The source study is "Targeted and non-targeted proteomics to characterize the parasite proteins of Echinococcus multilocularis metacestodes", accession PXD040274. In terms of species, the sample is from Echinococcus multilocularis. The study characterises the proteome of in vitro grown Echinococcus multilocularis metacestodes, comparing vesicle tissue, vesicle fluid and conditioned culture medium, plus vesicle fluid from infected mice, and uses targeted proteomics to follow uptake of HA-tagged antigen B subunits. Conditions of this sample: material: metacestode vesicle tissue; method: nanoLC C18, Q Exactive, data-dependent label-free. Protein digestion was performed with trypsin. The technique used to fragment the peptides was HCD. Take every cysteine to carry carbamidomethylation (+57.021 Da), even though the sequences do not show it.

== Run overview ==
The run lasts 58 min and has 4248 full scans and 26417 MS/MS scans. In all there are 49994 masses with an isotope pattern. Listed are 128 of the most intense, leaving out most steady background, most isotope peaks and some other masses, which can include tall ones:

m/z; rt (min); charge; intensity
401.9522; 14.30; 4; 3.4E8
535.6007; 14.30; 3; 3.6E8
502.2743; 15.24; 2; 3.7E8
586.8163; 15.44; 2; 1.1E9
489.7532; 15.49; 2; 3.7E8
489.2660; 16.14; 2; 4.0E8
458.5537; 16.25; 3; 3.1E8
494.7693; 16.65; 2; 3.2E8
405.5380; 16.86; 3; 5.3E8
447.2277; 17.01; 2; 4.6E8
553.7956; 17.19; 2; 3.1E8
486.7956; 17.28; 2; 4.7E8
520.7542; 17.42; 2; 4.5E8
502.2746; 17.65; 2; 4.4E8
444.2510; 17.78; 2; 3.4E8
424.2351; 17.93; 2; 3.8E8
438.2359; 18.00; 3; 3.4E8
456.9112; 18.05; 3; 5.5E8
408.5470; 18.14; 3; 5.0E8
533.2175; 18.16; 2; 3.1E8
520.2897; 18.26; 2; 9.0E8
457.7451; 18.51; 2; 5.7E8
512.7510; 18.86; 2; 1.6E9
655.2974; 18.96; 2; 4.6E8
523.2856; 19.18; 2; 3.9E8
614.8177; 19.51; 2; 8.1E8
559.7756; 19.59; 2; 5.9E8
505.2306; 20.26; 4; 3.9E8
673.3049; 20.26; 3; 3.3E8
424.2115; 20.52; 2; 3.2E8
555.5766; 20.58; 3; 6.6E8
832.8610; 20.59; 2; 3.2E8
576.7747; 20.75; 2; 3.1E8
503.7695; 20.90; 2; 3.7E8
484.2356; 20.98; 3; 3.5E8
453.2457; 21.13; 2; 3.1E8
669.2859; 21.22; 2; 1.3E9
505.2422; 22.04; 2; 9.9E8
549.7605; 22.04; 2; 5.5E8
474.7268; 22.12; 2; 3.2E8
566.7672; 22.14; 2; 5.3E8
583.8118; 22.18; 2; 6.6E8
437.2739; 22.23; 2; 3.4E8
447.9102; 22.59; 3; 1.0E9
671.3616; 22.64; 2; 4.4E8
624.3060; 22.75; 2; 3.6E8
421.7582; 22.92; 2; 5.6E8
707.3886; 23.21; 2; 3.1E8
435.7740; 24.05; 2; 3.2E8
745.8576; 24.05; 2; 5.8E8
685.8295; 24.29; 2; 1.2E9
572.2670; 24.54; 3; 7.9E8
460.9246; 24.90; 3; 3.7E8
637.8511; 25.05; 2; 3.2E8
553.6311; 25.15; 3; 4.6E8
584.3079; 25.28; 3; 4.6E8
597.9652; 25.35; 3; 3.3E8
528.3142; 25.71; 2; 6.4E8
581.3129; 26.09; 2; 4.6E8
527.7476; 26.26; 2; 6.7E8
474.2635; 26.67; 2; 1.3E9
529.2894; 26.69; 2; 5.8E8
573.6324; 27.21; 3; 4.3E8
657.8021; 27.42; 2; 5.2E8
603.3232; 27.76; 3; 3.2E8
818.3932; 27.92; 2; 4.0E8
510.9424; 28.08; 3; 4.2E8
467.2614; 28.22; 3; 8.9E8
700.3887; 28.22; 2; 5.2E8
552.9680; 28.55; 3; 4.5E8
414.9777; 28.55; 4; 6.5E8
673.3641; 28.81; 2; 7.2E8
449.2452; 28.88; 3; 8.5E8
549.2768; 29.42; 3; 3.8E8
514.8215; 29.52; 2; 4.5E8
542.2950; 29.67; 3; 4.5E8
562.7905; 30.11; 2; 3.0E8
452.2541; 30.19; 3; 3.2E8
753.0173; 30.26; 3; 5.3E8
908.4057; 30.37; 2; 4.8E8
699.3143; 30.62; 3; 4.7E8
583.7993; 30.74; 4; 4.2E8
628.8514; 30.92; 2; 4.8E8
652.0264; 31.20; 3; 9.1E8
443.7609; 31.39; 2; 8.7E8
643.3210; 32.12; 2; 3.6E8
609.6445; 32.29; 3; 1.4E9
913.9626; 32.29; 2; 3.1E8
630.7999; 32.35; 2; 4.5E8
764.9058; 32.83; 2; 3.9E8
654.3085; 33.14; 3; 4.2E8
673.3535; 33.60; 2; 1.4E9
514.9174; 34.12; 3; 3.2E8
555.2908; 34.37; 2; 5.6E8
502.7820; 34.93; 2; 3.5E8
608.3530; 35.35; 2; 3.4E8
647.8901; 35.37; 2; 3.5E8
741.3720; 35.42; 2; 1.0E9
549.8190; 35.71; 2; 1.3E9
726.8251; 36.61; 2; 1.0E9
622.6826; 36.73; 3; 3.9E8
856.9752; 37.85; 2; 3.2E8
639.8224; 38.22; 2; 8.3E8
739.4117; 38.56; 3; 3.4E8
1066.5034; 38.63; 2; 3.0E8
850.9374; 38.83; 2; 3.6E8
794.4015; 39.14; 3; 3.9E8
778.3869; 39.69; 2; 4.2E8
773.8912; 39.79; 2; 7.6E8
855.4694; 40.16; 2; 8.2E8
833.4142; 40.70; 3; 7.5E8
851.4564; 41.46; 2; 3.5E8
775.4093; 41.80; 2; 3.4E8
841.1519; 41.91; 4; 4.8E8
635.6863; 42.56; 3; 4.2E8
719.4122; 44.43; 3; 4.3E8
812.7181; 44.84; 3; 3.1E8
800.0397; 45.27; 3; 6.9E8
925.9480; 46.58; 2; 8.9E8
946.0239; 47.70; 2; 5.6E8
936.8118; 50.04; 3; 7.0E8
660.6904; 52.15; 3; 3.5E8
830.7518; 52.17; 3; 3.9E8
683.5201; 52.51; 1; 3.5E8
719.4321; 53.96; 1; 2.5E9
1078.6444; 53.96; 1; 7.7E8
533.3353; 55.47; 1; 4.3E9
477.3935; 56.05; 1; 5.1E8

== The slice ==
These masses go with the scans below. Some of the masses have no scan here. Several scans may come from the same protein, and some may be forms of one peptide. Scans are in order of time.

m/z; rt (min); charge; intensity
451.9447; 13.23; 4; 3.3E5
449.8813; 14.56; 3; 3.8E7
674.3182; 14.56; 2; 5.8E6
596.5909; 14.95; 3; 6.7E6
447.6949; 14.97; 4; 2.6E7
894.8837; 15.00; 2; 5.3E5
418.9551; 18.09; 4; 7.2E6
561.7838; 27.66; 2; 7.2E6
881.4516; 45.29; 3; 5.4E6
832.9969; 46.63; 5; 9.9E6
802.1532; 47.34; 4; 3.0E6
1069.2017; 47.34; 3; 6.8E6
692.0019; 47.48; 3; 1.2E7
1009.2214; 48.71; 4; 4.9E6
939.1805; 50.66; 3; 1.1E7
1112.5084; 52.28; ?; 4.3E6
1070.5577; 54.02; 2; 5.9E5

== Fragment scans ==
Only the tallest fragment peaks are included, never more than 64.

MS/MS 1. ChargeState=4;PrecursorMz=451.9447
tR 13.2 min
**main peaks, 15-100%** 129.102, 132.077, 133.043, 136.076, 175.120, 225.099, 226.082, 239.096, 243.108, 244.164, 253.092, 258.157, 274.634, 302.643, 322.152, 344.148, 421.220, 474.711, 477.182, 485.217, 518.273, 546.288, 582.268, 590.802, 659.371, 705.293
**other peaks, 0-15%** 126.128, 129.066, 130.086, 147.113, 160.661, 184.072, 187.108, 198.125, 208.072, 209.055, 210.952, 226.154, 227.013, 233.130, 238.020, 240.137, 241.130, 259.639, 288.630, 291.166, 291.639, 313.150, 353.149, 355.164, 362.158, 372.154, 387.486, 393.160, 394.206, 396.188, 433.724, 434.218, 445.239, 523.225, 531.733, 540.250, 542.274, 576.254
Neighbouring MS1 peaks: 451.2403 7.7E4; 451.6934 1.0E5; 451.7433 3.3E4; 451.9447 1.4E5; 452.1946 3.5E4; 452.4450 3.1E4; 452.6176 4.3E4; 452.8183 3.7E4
Likeliest peptide: SHHDVEKDNCPYM[+15.9949]R via the M+1 peak - 99%
Matched peaks: 133.043 is immonium C(cam); 136.076 is immonium Y; 175.120 is y1; 225.099 is b2; 239.096 is b4^2; 243.108 is y3^2; 258.157 is y2-CH4SO; 259.639 is y4-CH4SO^2; 288.630 is b5^2; 291.639 is y4^2; 322.152 is y2; 344.148 is b3-H2O; 353.149 is b6^2; 362.158 is b3; 421.220 is y3-CH4SO; 474.711 is b8^2; 477.182 is b4; 485.217 is y3; 518.273 is y4-CH4SO; 523.225 is b9-NH3^2; 531.733 is b9^2; 576.254 is b5; 582.268 is y4; 705.293 is b6

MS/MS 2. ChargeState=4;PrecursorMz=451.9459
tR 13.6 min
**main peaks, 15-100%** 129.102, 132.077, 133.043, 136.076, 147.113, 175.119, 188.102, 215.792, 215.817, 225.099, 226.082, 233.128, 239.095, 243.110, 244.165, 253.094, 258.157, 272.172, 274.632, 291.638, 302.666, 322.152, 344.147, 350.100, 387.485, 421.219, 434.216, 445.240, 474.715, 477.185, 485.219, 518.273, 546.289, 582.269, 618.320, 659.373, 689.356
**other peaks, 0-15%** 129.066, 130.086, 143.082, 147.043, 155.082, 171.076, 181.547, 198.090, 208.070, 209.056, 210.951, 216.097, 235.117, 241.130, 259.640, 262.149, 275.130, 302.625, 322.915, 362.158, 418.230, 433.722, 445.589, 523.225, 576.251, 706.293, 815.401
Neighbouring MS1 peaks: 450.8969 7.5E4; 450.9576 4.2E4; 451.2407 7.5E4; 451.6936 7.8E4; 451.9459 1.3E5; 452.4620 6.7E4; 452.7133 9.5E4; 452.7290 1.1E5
Likeliest peptide: SHHDVEKDNCPYM[+15.9949]R via the M+1 peak - 99%
Matched peaks: 133.043 is immonium C(cam); 136.076 is immonium Y; 175.119 is y1; 225.099 is b2; 239.095 is b4^2; 243.110 is y3^2; 258.157 is y2-CH4SO; 259.640 is y4-CH4SO^2; 291.638 is y4^2; 322.152 is y2; 344.147 is b3-H2O; 362.158 is b3; 421.219 is y3-CH4SO; 474.715 is b8^2; 477.185 is b4; 485.219 is y3; 518.273 is y4-CH4SO; 523.225 is b9-NH3^2; 576.251 is b5; 582.269 is y4

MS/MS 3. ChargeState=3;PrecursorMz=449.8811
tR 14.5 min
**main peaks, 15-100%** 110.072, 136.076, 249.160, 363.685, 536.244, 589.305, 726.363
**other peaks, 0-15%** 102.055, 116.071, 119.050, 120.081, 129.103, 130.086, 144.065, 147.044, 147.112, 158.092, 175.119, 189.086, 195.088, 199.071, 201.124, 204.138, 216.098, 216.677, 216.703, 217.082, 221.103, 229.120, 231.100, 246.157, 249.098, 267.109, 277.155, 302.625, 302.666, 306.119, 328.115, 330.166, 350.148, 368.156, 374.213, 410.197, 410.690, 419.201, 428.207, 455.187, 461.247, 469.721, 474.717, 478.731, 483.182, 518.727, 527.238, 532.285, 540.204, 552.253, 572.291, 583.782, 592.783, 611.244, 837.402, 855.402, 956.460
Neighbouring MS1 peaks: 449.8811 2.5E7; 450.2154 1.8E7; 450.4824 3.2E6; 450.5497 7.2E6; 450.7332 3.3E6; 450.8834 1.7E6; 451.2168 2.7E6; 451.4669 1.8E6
Likeliest peptide: YIDTEHGASQAR - 99%
Matched peaks: 102.055 is immonium E; 110.072 is immonium H; 136.076 is immonium Y; 158.092 is y1-NH3; 175.119 is y1; 189.086 is internal-DT-CO; 195.088 is internal-HG; 199.071 is internal-DT-H2O; 201.124 is internal-ID-CO; 216.098 is internal-SQ; 217.082 is internal-DT; 229.120 is internal-ID; 231.100 is internal-TE; 246.157 is y2; 249.098 is internal-EH-H2O; 249.160 is a2; 267.109 is internal-EH; 277.155 is b2; 330.166 is internal-IDT; 350.148 is internal-TEH-H2O; 363.685 is y7^2; 368.156 is internal-TEH; 374.213 is y3; 419.201 is y8-H2O^2; 428.207 is y8^2; 461.247 is y4; 469.721 is y9-H2O^2; 478.731 is y9^2; 483.182 is internal-DTEH; 527.238 is y10-H2O^2; 532.285 is y5; 536.244 is y10^2; 583.782 is y11-H2O^2; 589.305 is y6; 592.783 is y11^2; 726.363 is y7; 837.402 is y8-H2O; 855.402 is y8; 956.460 is y9

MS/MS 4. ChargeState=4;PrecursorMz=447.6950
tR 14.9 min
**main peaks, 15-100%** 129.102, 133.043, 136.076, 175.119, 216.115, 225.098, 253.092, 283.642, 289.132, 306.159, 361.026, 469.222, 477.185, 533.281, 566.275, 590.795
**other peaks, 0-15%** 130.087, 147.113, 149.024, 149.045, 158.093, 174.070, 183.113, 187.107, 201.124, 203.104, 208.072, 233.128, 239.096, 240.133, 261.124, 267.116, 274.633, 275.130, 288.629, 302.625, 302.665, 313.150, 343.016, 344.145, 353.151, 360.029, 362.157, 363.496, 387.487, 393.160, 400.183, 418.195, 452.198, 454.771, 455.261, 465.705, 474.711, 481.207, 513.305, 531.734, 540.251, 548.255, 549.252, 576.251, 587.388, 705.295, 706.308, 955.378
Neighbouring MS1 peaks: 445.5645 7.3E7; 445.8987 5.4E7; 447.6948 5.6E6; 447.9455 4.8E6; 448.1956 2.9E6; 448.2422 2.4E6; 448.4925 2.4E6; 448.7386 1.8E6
Likeliest peptide: SHHDVEKDNCPYMR - 99%
Matched peaks: 133.043 is immonium C(cam); 136.076 is immonium Y; 158.093 is y1-NH3; 175.119 is y1; 225.098 is b2; 233.128 is internal-PY-CO; 239.096 is b4^2; 253.092 is internal-HD; 261.124 is internal-PY; 275.130 is y4-NH3^2; 283.642 is y4^2; 288.629 is b5^2; 289.132 is y2-NH3; 306.159 is y2; 344.145 is b3-H2O; 353.151 is b6^2; 362.157 is b3; 452.198 is y3-NH3; 465.705 is b8-H2O^2; 469.222 is y3; 474.711 is b8^2; 477.185 is b4; 481.207 is internal-HDVE; 531.734 is b9^2; 548.255 is a5; 549.252 is y4-NH3; 566.275 is y4; 576.251 is b5; 705.295 is b6; 955.378 is y7

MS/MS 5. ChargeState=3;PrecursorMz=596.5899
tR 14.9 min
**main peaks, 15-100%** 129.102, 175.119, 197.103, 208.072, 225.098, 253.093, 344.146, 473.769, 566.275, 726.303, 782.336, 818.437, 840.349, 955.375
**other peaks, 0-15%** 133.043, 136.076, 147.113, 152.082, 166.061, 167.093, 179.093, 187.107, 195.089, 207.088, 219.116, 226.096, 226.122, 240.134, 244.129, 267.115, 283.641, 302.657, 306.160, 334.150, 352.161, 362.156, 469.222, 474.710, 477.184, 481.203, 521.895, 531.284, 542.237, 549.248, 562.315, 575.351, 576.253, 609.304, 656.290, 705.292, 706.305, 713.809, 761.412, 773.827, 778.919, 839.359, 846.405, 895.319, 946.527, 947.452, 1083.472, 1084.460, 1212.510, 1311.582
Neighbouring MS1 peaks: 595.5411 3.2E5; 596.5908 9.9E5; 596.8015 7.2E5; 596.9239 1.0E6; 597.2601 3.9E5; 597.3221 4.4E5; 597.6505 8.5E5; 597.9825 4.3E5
Same neutral mass as scan 4, at another charge and at about the same time. The peaks in common include scan 4's b6, b8^2, y1, y2, y3, y4, y4^2 and y7.
Likeliest peptide: SHHDVEKDNCPYMR - 99%
Matched peaks: 133.043 is immonium C(cam); 136.076 is immonium Y; 175.119 is y1; 197.103 is a2; 207.088 is b2-H2O; 225.098 is b2; 244.129 is internal-KD; 253.093 is internal-HD; 283.641 is y4^2; 306.160 is y2; 344.146 is b3-H2O; 352.161 is internal-HDV; 362.156 is b3; 469.222 is y3; 474.710 is b8^2; 477.184 is b4; 481.203 is internal-HDVE; 521.895 is y12^3; 542.237 is y8^2; 549.248 is y4-NH3; 566.275 is y4; 576.253 is b5; 656.290 is y10^2; 705.292 is b6; 713.809 is y11^2; 726.303 is y5; 773.827 is y12-NH3^2; 782.336 is y12^2; 840.349 is y6; 955.375 is y7; 1083.472 is y8; 1212.510 is y9; 1311.582 is y10

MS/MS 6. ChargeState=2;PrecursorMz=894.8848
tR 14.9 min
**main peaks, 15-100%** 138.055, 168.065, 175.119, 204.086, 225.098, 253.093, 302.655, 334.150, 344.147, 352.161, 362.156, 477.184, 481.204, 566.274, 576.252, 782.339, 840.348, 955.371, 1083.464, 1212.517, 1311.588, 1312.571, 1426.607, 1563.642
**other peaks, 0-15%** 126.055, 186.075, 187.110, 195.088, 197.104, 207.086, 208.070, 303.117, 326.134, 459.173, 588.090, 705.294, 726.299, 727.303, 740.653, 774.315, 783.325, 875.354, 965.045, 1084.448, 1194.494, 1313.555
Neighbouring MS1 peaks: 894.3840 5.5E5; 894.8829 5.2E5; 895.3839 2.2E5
Likeliest peptide: SHHDVEKDNCPYMR via the M+1 peak - 99%
Matched peaks: 175.119 is y1; 197.104 is a2; 207.086 is b2-H2O; 225.098 is b2; 253.093 is internal-HD; 344.147 is b3-H2O; 352.161 is internal-HDV; 362.156 is b3; 459.173 is b4-H2O; 477.184 is b4; 481.204 is internal-HDVE; 566.274 is y4; 576.252 is b5; 705.294 is b6; 726.299 is y5; 727.303 is y5 iso1; 782.339 is y12^2; 840.348 is y6; 955.371 is y7; 1083.464 is y8; 1194.494 is y9-H2O; 1212.517 is y9; 1311.588 is y10; 1426.607 is y11

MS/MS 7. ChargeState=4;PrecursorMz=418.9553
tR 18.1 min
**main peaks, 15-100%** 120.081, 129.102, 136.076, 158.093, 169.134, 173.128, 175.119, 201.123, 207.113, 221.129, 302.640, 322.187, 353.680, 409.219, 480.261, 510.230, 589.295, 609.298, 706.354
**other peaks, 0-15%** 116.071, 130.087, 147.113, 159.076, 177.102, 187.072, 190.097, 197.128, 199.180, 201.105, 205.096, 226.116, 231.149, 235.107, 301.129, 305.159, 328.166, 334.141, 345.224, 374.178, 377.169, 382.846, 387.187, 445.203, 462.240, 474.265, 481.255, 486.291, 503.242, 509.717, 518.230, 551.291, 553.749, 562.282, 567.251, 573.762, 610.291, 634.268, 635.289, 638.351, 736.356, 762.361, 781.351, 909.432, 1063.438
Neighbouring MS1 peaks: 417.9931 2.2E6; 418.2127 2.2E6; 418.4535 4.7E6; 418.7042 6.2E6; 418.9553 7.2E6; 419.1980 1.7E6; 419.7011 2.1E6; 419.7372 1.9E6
Likeliest peptide: KFGEYHKDDAASFR via the M+2 peak - 99%
Matched peaks: 120.081 is immonium F; 136.076 is immonium Y; 158.093 is y1-NH3; 159.076 is internal-AS; 175.119 is y1; 177.102 is internal-FG-CO; 187.072 is internal-GE; 205.096 is internal-FG; 207.113 is internal-SF-CO; 235.107 is internal-SF; 301.129 is internal-YH; 305.159 is y2-NH3; 322.187 is y2; 334.141 is internal-FGE; 374.178 is b9^3; 409.219 is y3; 445.203 is b4-NH3; 462.240 is b4; 480.261 is y4; 503.242 is b8^2; 551.291 is y5; 762.361 is b6; 781.351 is y7; 909.432 is y8

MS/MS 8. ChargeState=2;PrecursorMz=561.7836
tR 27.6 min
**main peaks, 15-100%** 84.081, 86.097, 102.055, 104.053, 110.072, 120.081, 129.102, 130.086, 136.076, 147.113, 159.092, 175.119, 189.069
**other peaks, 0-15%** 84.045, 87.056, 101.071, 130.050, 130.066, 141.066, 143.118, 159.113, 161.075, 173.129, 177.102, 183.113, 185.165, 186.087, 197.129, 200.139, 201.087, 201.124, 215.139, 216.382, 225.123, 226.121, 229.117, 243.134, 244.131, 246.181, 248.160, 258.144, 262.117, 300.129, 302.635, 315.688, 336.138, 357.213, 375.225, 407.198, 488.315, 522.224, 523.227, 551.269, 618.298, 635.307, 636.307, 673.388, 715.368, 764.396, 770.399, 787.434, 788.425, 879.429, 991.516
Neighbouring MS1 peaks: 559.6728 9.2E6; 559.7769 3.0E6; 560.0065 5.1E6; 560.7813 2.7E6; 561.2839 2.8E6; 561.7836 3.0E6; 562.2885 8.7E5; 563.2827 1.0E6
Likeliest peptide: MGFNGQLEVK - 99%
Matched peaks: 84.045 is immonium E-H2O; 84.081 is immonium K-NH3; 86.097 is immonium L/I; 87.056 is immonium N; 101.071 is immonium Q; 102.055 is immonium E; 104.053 is immonium M; 120.081 is immonium F; 129.102 is y1-H2O; 130.086 is y1-NH3; 147.113 is y1; 161.075 is a2; 186.087 is internal-GQ; 189.069 is b2; 201.124 is internal-EV-CO; 215.139 is internal-LE-CO; 225.123 is internal-LE-H2O; 229.117 is internal-EV; 243.134 is internal-LE; 246.181 is y2; 262.117 is internal-FN; 300.129 is internal-NGQ; 336.138 is b3; 357.213 is y3-H2O; 375.225 is y3; 673.388 is y6; 770.399 is y7-NH3; 787.434 is y7; 991.516 is y9

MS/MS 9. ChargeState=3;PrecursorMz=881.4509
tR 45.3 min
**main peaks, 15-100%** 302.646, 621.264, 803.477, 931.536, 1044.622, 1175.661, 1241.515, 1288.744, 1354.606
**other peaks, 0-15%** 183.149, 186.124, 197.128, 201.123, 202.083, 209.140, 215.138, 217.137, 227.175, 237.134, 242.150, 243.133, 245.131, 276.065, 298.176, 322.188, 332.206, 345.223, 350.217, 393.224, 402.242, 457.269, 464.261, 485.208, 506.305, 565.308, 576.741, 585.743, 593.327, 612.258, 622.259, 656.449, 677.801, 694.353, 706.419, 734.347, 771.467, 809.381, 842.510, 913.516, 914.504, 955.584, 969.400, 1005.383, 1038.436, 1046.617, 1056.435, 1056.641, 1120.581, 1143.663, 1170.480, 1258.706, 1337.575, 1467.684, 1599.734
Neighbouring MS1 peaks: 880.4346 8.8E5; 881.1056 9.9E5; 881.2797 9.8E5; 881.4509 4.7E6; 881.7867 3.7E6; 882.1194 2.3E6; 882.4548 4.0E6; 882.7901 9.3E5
Likeliest peptide: HVLNTEDCSNALLMIQPSLIAFR - 99%
Matched peaks: 201.123 is internal-SL; 202.083 is internal-SN; 209.140 is a2; 217.137 is internal-LM-CO; 227.175 is internal-LL; 237.134 is b2; 242.150 is internal-IQ; 245.131 is internal-LM; 276.065 is internal-DC; 298.176 is internal-PSL; 322.188 is y2; 332.206 is b3-H2O; 350.217 is b3; 393.224 is y3; 402.242 is y7^2; 457.269 is y8-H2O^2; 464.261 is b4; 485.208 is b8^2; 506.305 is y4; 565.308 is b5; 576.741 is b10-H2O^2; 585.743 is b10^2; 612.258 is b11-H2O^2; 621.264 is b11^2; 677.801 is b12^2; 694.353 is b6; 706.419 is y6; 734.347 is b13^2; 803.477 is y7; 809.381 is b7; 913.516 is y8-H2O; 914.504 is y8-NH3; 931.536 is y8; 969.400 is b8; 1038.436 is b9-H2O; 1044.622 is y9; 1056.435 is b9; 1170.480 is b10; 1175.661 is y10; 1241.515 is b11; 1288.744 is y11; 1337.575 is b12-NH3; 1354.606 is b12; 1467.684 is b13

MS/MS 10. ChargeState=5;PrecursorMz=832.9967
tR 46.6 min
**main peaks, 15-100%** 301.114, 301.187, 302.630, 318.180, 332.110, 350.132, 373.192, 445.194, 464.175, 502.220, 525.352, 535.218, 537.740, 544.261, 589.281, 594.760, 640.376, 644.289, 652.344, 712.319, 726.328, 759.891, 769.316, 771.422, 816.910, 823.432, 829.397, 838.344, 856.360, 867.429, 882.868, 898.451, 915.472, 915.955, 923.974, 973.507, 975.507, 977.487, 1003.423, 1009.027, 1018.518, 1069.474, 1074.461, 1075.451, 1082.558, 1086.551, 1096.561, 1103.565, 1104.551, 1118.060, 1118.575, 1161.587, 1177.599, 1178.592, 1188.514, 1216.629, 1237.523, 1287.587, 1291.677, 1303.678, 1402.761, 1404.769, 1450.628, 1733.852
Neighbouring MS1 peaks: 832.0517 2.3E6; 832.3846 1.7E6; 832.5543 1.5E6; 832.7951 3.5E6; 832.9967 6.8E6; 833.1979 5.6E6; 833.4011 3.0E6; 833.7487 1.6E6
Likeliest peptide: VNPSQTHSSMFAYGQDSSAFAVLTDDVSLQGFMDHLKK via the M+2 peak - 95%
Matched peaks: 301.114 is internal-GQD; 318.180 is internal-FAV; 332.110 is internal-TDD; 445.194 is internal-LTDD; 464.175 is internal-YGQD; 525.352 is y4; 640.376 is y5; 644.289 is b12^2; 652.344 is y11^2; 771.422 is y6; 816.910 is y14^2; 867.429 is y15^2; 915.472 is y16-NH3^2; 923.974 is y16^2; 973.507 is y17^2; 975.507 is y8; 1009.027 is y18^2; 1069.474 is b10; 1082.558 is y19^2; 1086.551 is y9-NH3; 1103.565 is y9; 1118.060 is y20^2; 1161.587 is y21^2; 1216.629 is y10; 1287.587 is b12; 1303.678 is y11; 1402.761 is y12; 1450.628 is b13; 1733.852 is y15

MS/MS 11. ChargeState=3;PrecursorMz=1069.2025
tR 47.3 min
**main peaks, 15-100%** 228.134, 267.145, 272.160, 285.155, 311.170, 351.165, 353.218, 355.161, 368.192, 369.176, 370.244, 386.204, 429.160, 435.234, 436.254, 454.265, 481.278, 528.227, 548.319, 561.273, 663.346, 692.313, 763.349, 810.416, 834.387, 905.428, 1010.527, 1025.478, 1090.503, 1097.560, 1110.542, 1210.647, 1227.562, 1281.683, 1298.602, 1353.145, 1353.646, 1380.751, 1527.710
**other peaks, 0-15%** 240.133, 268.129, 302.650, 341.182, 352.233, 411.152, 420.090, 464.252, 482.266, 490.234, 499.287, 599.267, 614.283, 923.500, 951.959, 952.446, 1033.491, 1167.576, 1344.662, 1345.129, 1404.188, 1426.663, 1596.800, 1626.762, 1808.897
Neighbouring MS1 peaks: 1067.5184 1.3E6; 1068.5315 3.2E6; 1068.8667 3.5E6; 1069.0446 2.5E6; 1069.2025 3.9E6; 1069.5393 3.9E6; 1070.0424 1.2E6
Likeliest peptide: LNGLTPSSTLGIFFEVTQAHGQAAAMANSGGR via the M+2 peak - 90%; or LNGTLPSSTLGIFFEVTQAHGQAAAMANSGGR via the M+2 peak - 5%
Matched peaks under the best match: 228.134 is b2; 267.145 is b3-H2O; 268.129 is b3-NH3; 272.160 is internal-GLT; 285.155 is b3; 386.204 is internal-NGLT; 481.278 is b5-H2O; 482.266 is b5-NH3; 490.234 is y5; 499.287 is b5; 561.273 is y6; 614.283 is y13^2; 692.313 is y7; 763.349 is y8; 834.387 is y9; 905.428 is y10; 1025.478 is y20^2; 1033.491 is y11; 1090.503 is y12; 1110.542 is y22^2; 1227.562 is y13; 1298.602 is y14; 1353.145 is y27^2; 1353.646 is y27^2 iso1; 1426.663 is y15; 1527.710 is y16; 1626.762 is y17

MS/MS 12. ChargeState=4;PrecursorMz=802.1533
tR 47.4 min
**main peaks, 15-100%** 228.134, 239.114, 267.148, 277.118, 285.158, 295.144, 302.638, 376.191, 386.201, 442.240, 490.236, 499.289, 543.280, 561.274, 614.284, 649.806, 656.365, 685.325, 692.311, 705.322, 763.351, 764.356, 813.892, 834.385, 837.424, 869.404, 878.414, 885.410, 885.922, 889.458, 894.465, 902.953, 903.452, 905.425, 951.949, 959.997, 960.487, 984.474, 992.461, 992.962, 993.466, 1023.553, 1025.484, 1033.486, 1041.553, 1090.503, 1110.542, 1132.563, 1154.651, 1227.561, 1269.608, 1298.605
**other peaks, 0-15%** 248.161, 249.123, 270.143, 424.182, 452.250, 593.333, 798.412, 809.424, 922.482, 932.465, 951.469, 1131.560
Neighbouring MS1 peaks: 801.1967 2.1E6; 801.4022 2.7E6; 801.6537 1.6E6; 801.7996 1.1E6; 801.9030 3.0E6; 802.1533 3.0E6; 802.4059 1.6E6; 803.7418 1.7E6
Likeliest peptide: LNGLTPSSTLGIFFEVTQAHGQAAAMANSGGR via the M+2 peak - 99%
Matched peaks: 228.134 is b2; 249.123 is internal-FE-CO; 267.148 is b3-H2O; 277.118 is internal-FE; 285.158 is b3; 295.144 is internal-FF; 376.191 is y4; 386.201 is internal-NGLT; 490.236 is y5; 499.289 is b5; 543.280 is internal-PSSTLG; 561.274 is y6; 614.284 is y13^2; 649.806 is y14^2; 692.311 is y7; 705.322 is y15-NH3^2; 763.351 is y8; 764.356 is y16^2; 813.892 is y17^2; 834.385 is y9; 869.404 is y18-H2O^2; 878.414 is y18^2; 905.425 is y10; 951.949 is y19^2; 1023.553 is b11-H2O; 1025.484 is y20^2; 1033.486 is y11; 1041.553 is b11; 1090.503 is y12; 1110.542 is y22^2; 1154.651 is b12; 1227.561 is y13; 1298.605 is y14

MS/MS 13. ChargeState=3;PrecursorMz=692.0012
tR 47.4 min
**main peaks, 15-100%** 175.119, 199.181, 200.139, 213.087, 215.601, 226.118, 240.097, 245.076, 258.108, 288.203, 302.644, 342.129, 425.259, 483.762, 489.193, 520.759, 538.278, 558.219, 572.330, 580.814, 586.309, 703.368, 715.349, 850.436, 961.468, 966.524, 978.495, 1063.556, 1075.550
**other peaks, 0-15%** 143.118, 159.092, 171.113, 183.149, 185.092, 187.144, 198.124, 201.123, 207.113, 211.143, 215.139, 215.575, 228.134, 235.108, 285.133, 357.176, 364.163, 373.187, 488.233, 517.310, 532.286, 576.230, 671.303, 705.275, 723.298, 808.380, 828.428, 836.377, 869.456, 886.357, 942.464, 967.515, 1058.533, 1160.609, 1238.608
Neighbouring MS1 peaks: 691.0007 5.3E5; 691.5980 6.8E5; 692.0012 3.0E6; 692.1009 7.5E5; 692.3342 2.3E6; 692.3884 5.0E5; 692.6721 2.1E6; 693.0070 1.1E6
Likeliest peptide: LPDEFSFYPQFMFHLR - 99%
Matched peaks: 175.119 is y1; 183.149 is a2; 211.143 is b2; 288.203 is y2; 342.129 is internal-PDE; 373.187 is internal-PQF; 425.259 is y3; 489.193 is internal-PDEF; 538.278 is y8^2; 572.330 is y4; 576.230 is internal-PDEFS; 671.303 is b6-H2O; 703.368 is y5; 723.298 is internal-PDEFSF; 808.380 is a7; 836.377 is b7; 850.436 is y6; 961.468 is y7-NH3; 978.495 is y7; 1058.533 is y8-NH3; 1075.550 is y8; 1238.608 is y9

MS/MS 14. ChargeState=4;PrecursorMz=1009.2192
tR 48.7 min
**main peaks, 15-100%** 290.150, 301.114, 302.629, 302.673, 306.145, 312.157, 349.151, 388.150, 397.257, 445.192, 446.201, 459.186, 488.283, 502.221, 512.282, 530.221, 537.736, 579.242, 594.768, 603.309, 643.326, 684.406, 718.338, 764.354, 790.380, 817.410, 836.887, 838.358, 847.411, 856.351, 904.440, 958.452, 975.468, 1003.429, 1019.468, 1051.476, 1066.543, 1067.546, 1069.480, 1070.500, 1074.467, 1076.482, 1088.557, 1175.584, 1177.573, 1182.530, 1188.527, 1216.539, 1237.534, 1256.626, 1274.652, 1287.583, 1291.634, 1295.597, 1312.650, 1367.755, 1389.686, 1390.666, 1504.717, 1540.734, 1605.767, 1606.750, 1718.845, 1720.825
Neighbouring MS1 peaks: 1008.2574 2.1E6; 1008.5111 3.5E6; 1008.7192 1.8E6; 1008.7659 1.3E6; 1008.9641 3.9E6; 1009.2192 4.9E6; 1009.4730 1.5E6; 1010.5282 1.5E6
Likeliest peptide: VNPSQTHSSMFAYGQDSSAFAVLTDDVSLQGFMDHLK via the M+3 peak - 75%; or VNPSQTHSSMFAYGQ[+0.9840]DSSAFAVLTDDVSLQGFMDHLK via the M+2 peak - 25%
Matched peaks under the best match: 290.150 is internal-AFA; 301.114 is internal-GQD; 306.145 is internal-SAF; 349.151 is internal-YGQ; 388.150 is internal-GQDS; 397.257 is y3; 445.192 is internal-LTDD; 512.282 is y4; 643.326 is y5; 764.354 is b7; 790.380 is y6; 847.411 is y7; 958.452 is y8-NH3; 975.468 is y8; 1051.476 is b10-H2O; 1069.480 is b10; 1088.557 is y9; 1175.584 is y10; 1216.539 is b11; 1256.626 is y11-H2O; 1274.652 is y11; 1287.583 is b12; 1295.597 is b36^3; 1389.686 is y12; 1504.717 is y13; 1605.767 is y14; 1718.845 is y15

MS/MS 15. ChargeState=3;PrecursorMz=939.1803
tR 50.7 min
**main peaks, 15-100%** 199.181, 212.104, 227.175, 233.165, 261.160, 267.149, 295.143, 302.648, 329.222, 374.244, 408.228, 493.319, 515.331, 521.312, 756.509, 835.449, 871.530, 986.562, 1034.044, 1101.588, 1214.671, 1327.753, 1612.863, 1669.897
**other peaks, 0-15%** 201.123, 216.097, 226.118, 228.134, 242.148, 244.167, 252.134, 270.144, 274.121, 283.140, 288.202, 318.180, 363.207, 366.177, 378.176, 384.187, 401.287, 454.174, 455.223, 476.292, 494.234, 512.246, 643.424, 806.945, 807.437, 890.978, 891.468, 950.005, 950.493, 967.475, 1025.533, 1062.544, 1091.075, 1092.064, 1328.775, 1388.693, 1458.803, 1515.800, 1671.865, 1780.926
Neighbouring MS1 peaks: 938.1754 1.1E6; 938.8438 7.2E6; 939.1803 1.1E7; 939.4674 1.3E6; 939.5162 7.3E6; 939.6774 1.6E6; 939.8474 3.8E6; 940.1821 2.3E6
Likeliest peptide: ILFFLGGPATQGPGMIIDDDLKNIIR via the M+1 peak - 99%
Matched peaks: 199.181 is a2; 212.104 is internal-GGP; 226.118 is internal-GPA; 227.175 is b2; 228.134 is internal-NI; 233.165 is internal-LF-CO; 252.134 is internal-PAT-H2O; 261.160 is internal-LF; 267.149 is internal-FF-CO; 270.144 is internal-PAT; 283.140 is internal-QGP; 288.202 is y2; 295.143 is internal-FF; 318.180 is internal-FLG; 374.244 is b3; 384.187 is internal-TQGP; 401.287 is y3; 408.228 is internal-LFF; 455.223 is internal-PATQG; 493.319 is a4; 515.331 is y4; 521.312 is b4; 643.424 is y5; 756.509 is y6; 806.945 is y14^2; 835.449 is y15^2; 871.530 is y7; 890.978 is y16-NH3^2; 950.005 is y17^2; 986.562 is y8; 1025.533 is y19-NH3^2; 1034.044 is y19^2; 1091.075 is y21^2; 1101.588 is y9; 1214.671 is y10; 1327.753 is y11; 1458.803 is y12; 1515.800 is y13; 1612.863 is y14; 1669.897 is y15; 1780.926 is y16-NH3

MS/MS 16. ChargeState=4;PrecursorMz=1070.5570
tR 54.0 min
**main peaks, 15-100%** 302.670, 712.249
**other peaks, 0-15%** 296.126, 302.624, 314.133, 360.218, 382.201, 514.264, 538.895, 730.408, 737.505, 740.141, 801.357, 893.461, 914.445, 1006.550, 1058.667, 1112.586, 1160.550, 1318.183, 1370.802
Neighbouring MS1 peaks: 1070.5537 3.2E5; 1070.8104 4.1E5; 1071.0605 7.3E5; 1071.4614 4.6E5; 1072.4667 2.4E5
Likeliest peptide: LDGTDEAVLLDSTSILPDTVLLMDSFFHILIYVGENIAK via the M+1 peak - 60%; or something else - 40%
Matched peaks: 730.408 is y7; 801.357 is b8; 893.461 is y8; 914.445 is b9; 1006.550 is y9; 1318.183 is y23^2

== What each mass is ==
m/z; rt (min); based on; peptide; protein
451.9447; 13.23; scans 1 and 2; SHHDVEKDNCPYM[+15.9949]R via the M+1 peak; Protein transport protein SEC23 (A0A068Y4C2)
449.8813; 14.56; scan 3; YIDTEHGASQAR; Protein transport protein SEC23 (A0A068Y4C2)
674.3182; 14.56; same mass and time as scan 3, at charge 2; YIDTEHGASQAR; Protein transport protein SEC23 (A0A068Y4C2)
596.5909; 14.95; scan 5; SHHDVEKDNCPYMR; Protein transport protein SEC23 (A0A068Y4C2)
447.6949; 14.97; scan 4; SHHDVEKDNCPYMR; Protein transport protein SEC23 (A0A068Y4C2)
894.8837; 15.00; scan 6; SHHDVEKDNCPYMR via the M+1 peak; Protein transport protein SEC23 (A0A068Y4C2)
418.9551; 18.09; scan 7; KFGEYHKDDAASFR via the M+2 peak; Protein transport protein SEC23 (A0A068Y4C2)
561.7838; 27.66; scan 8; MGFNGQLEVK; Protein transport protein SEC23 (A0A068Y4C2)
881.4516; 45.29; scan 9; HVLNTEDCSNALLMIQPSLIAFR; Protein transport protein SEC23 (A0A068Y4C2)
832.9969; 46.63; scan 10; VNPSQTHSSMFAYGQDSSAFAVLTDDVSLQGFMDHLKK via the M+2 peak; Protein transport protein SEC23 (A0A068Y4C2)
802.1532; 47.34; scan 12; LNGLTPSSTLGIFFEVTQAHGQAAAMANSGGR via the M+2 peak; Protein transport protein SEC23 (A0A068Y4C2)
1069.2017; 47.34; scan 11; LNGLTPSSTLGIFFEVTQAHGQAAAMANSGGR via the M+2 peak; Protein transport protein SEC23 (A0A068Y4C2)
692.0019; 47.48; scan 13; LPDEFSFYPQFMFHLR; Protein transport protein SEC23 (A0A068Y4C2)
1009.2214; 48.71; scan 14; VNPSQTHSSMFAYGQDSSAFAVLTDDVSLQGFMDHLK via the M+3 peak (uncertain); Protein transport protein SEC23 (A0A068Y4C2)
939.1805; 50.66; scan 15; ILFFLGGPATQGPGMIIDDDLKNIIR via the M+1 peak; Protein transport protein SEC23 (A0A068Y4C2)
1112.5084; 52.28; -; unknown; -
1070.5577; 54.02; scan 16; LDGTDEAVLLDSTSILPDTVLLMDSFFHILIYVGENIAK via the M+1 peak (uncertain); Protein transport protein SEC23 (A0A068Y4C2), if the peptide is right

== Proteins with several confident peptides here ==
- Scans 1, 2, 3, 4, 5, 6, 7, 8, 9, 10, 11, 12, 13, 14 and 15: 10 peptides of Protein transport protein SEC23 (EmuJ_000529300, A0A068Y4C2). These scans cover residues 288-327, 402-411, 450-481, 561-590, 610-632, 710-721 and 727-764 of its 771 residues. Scan 16 may belong here too.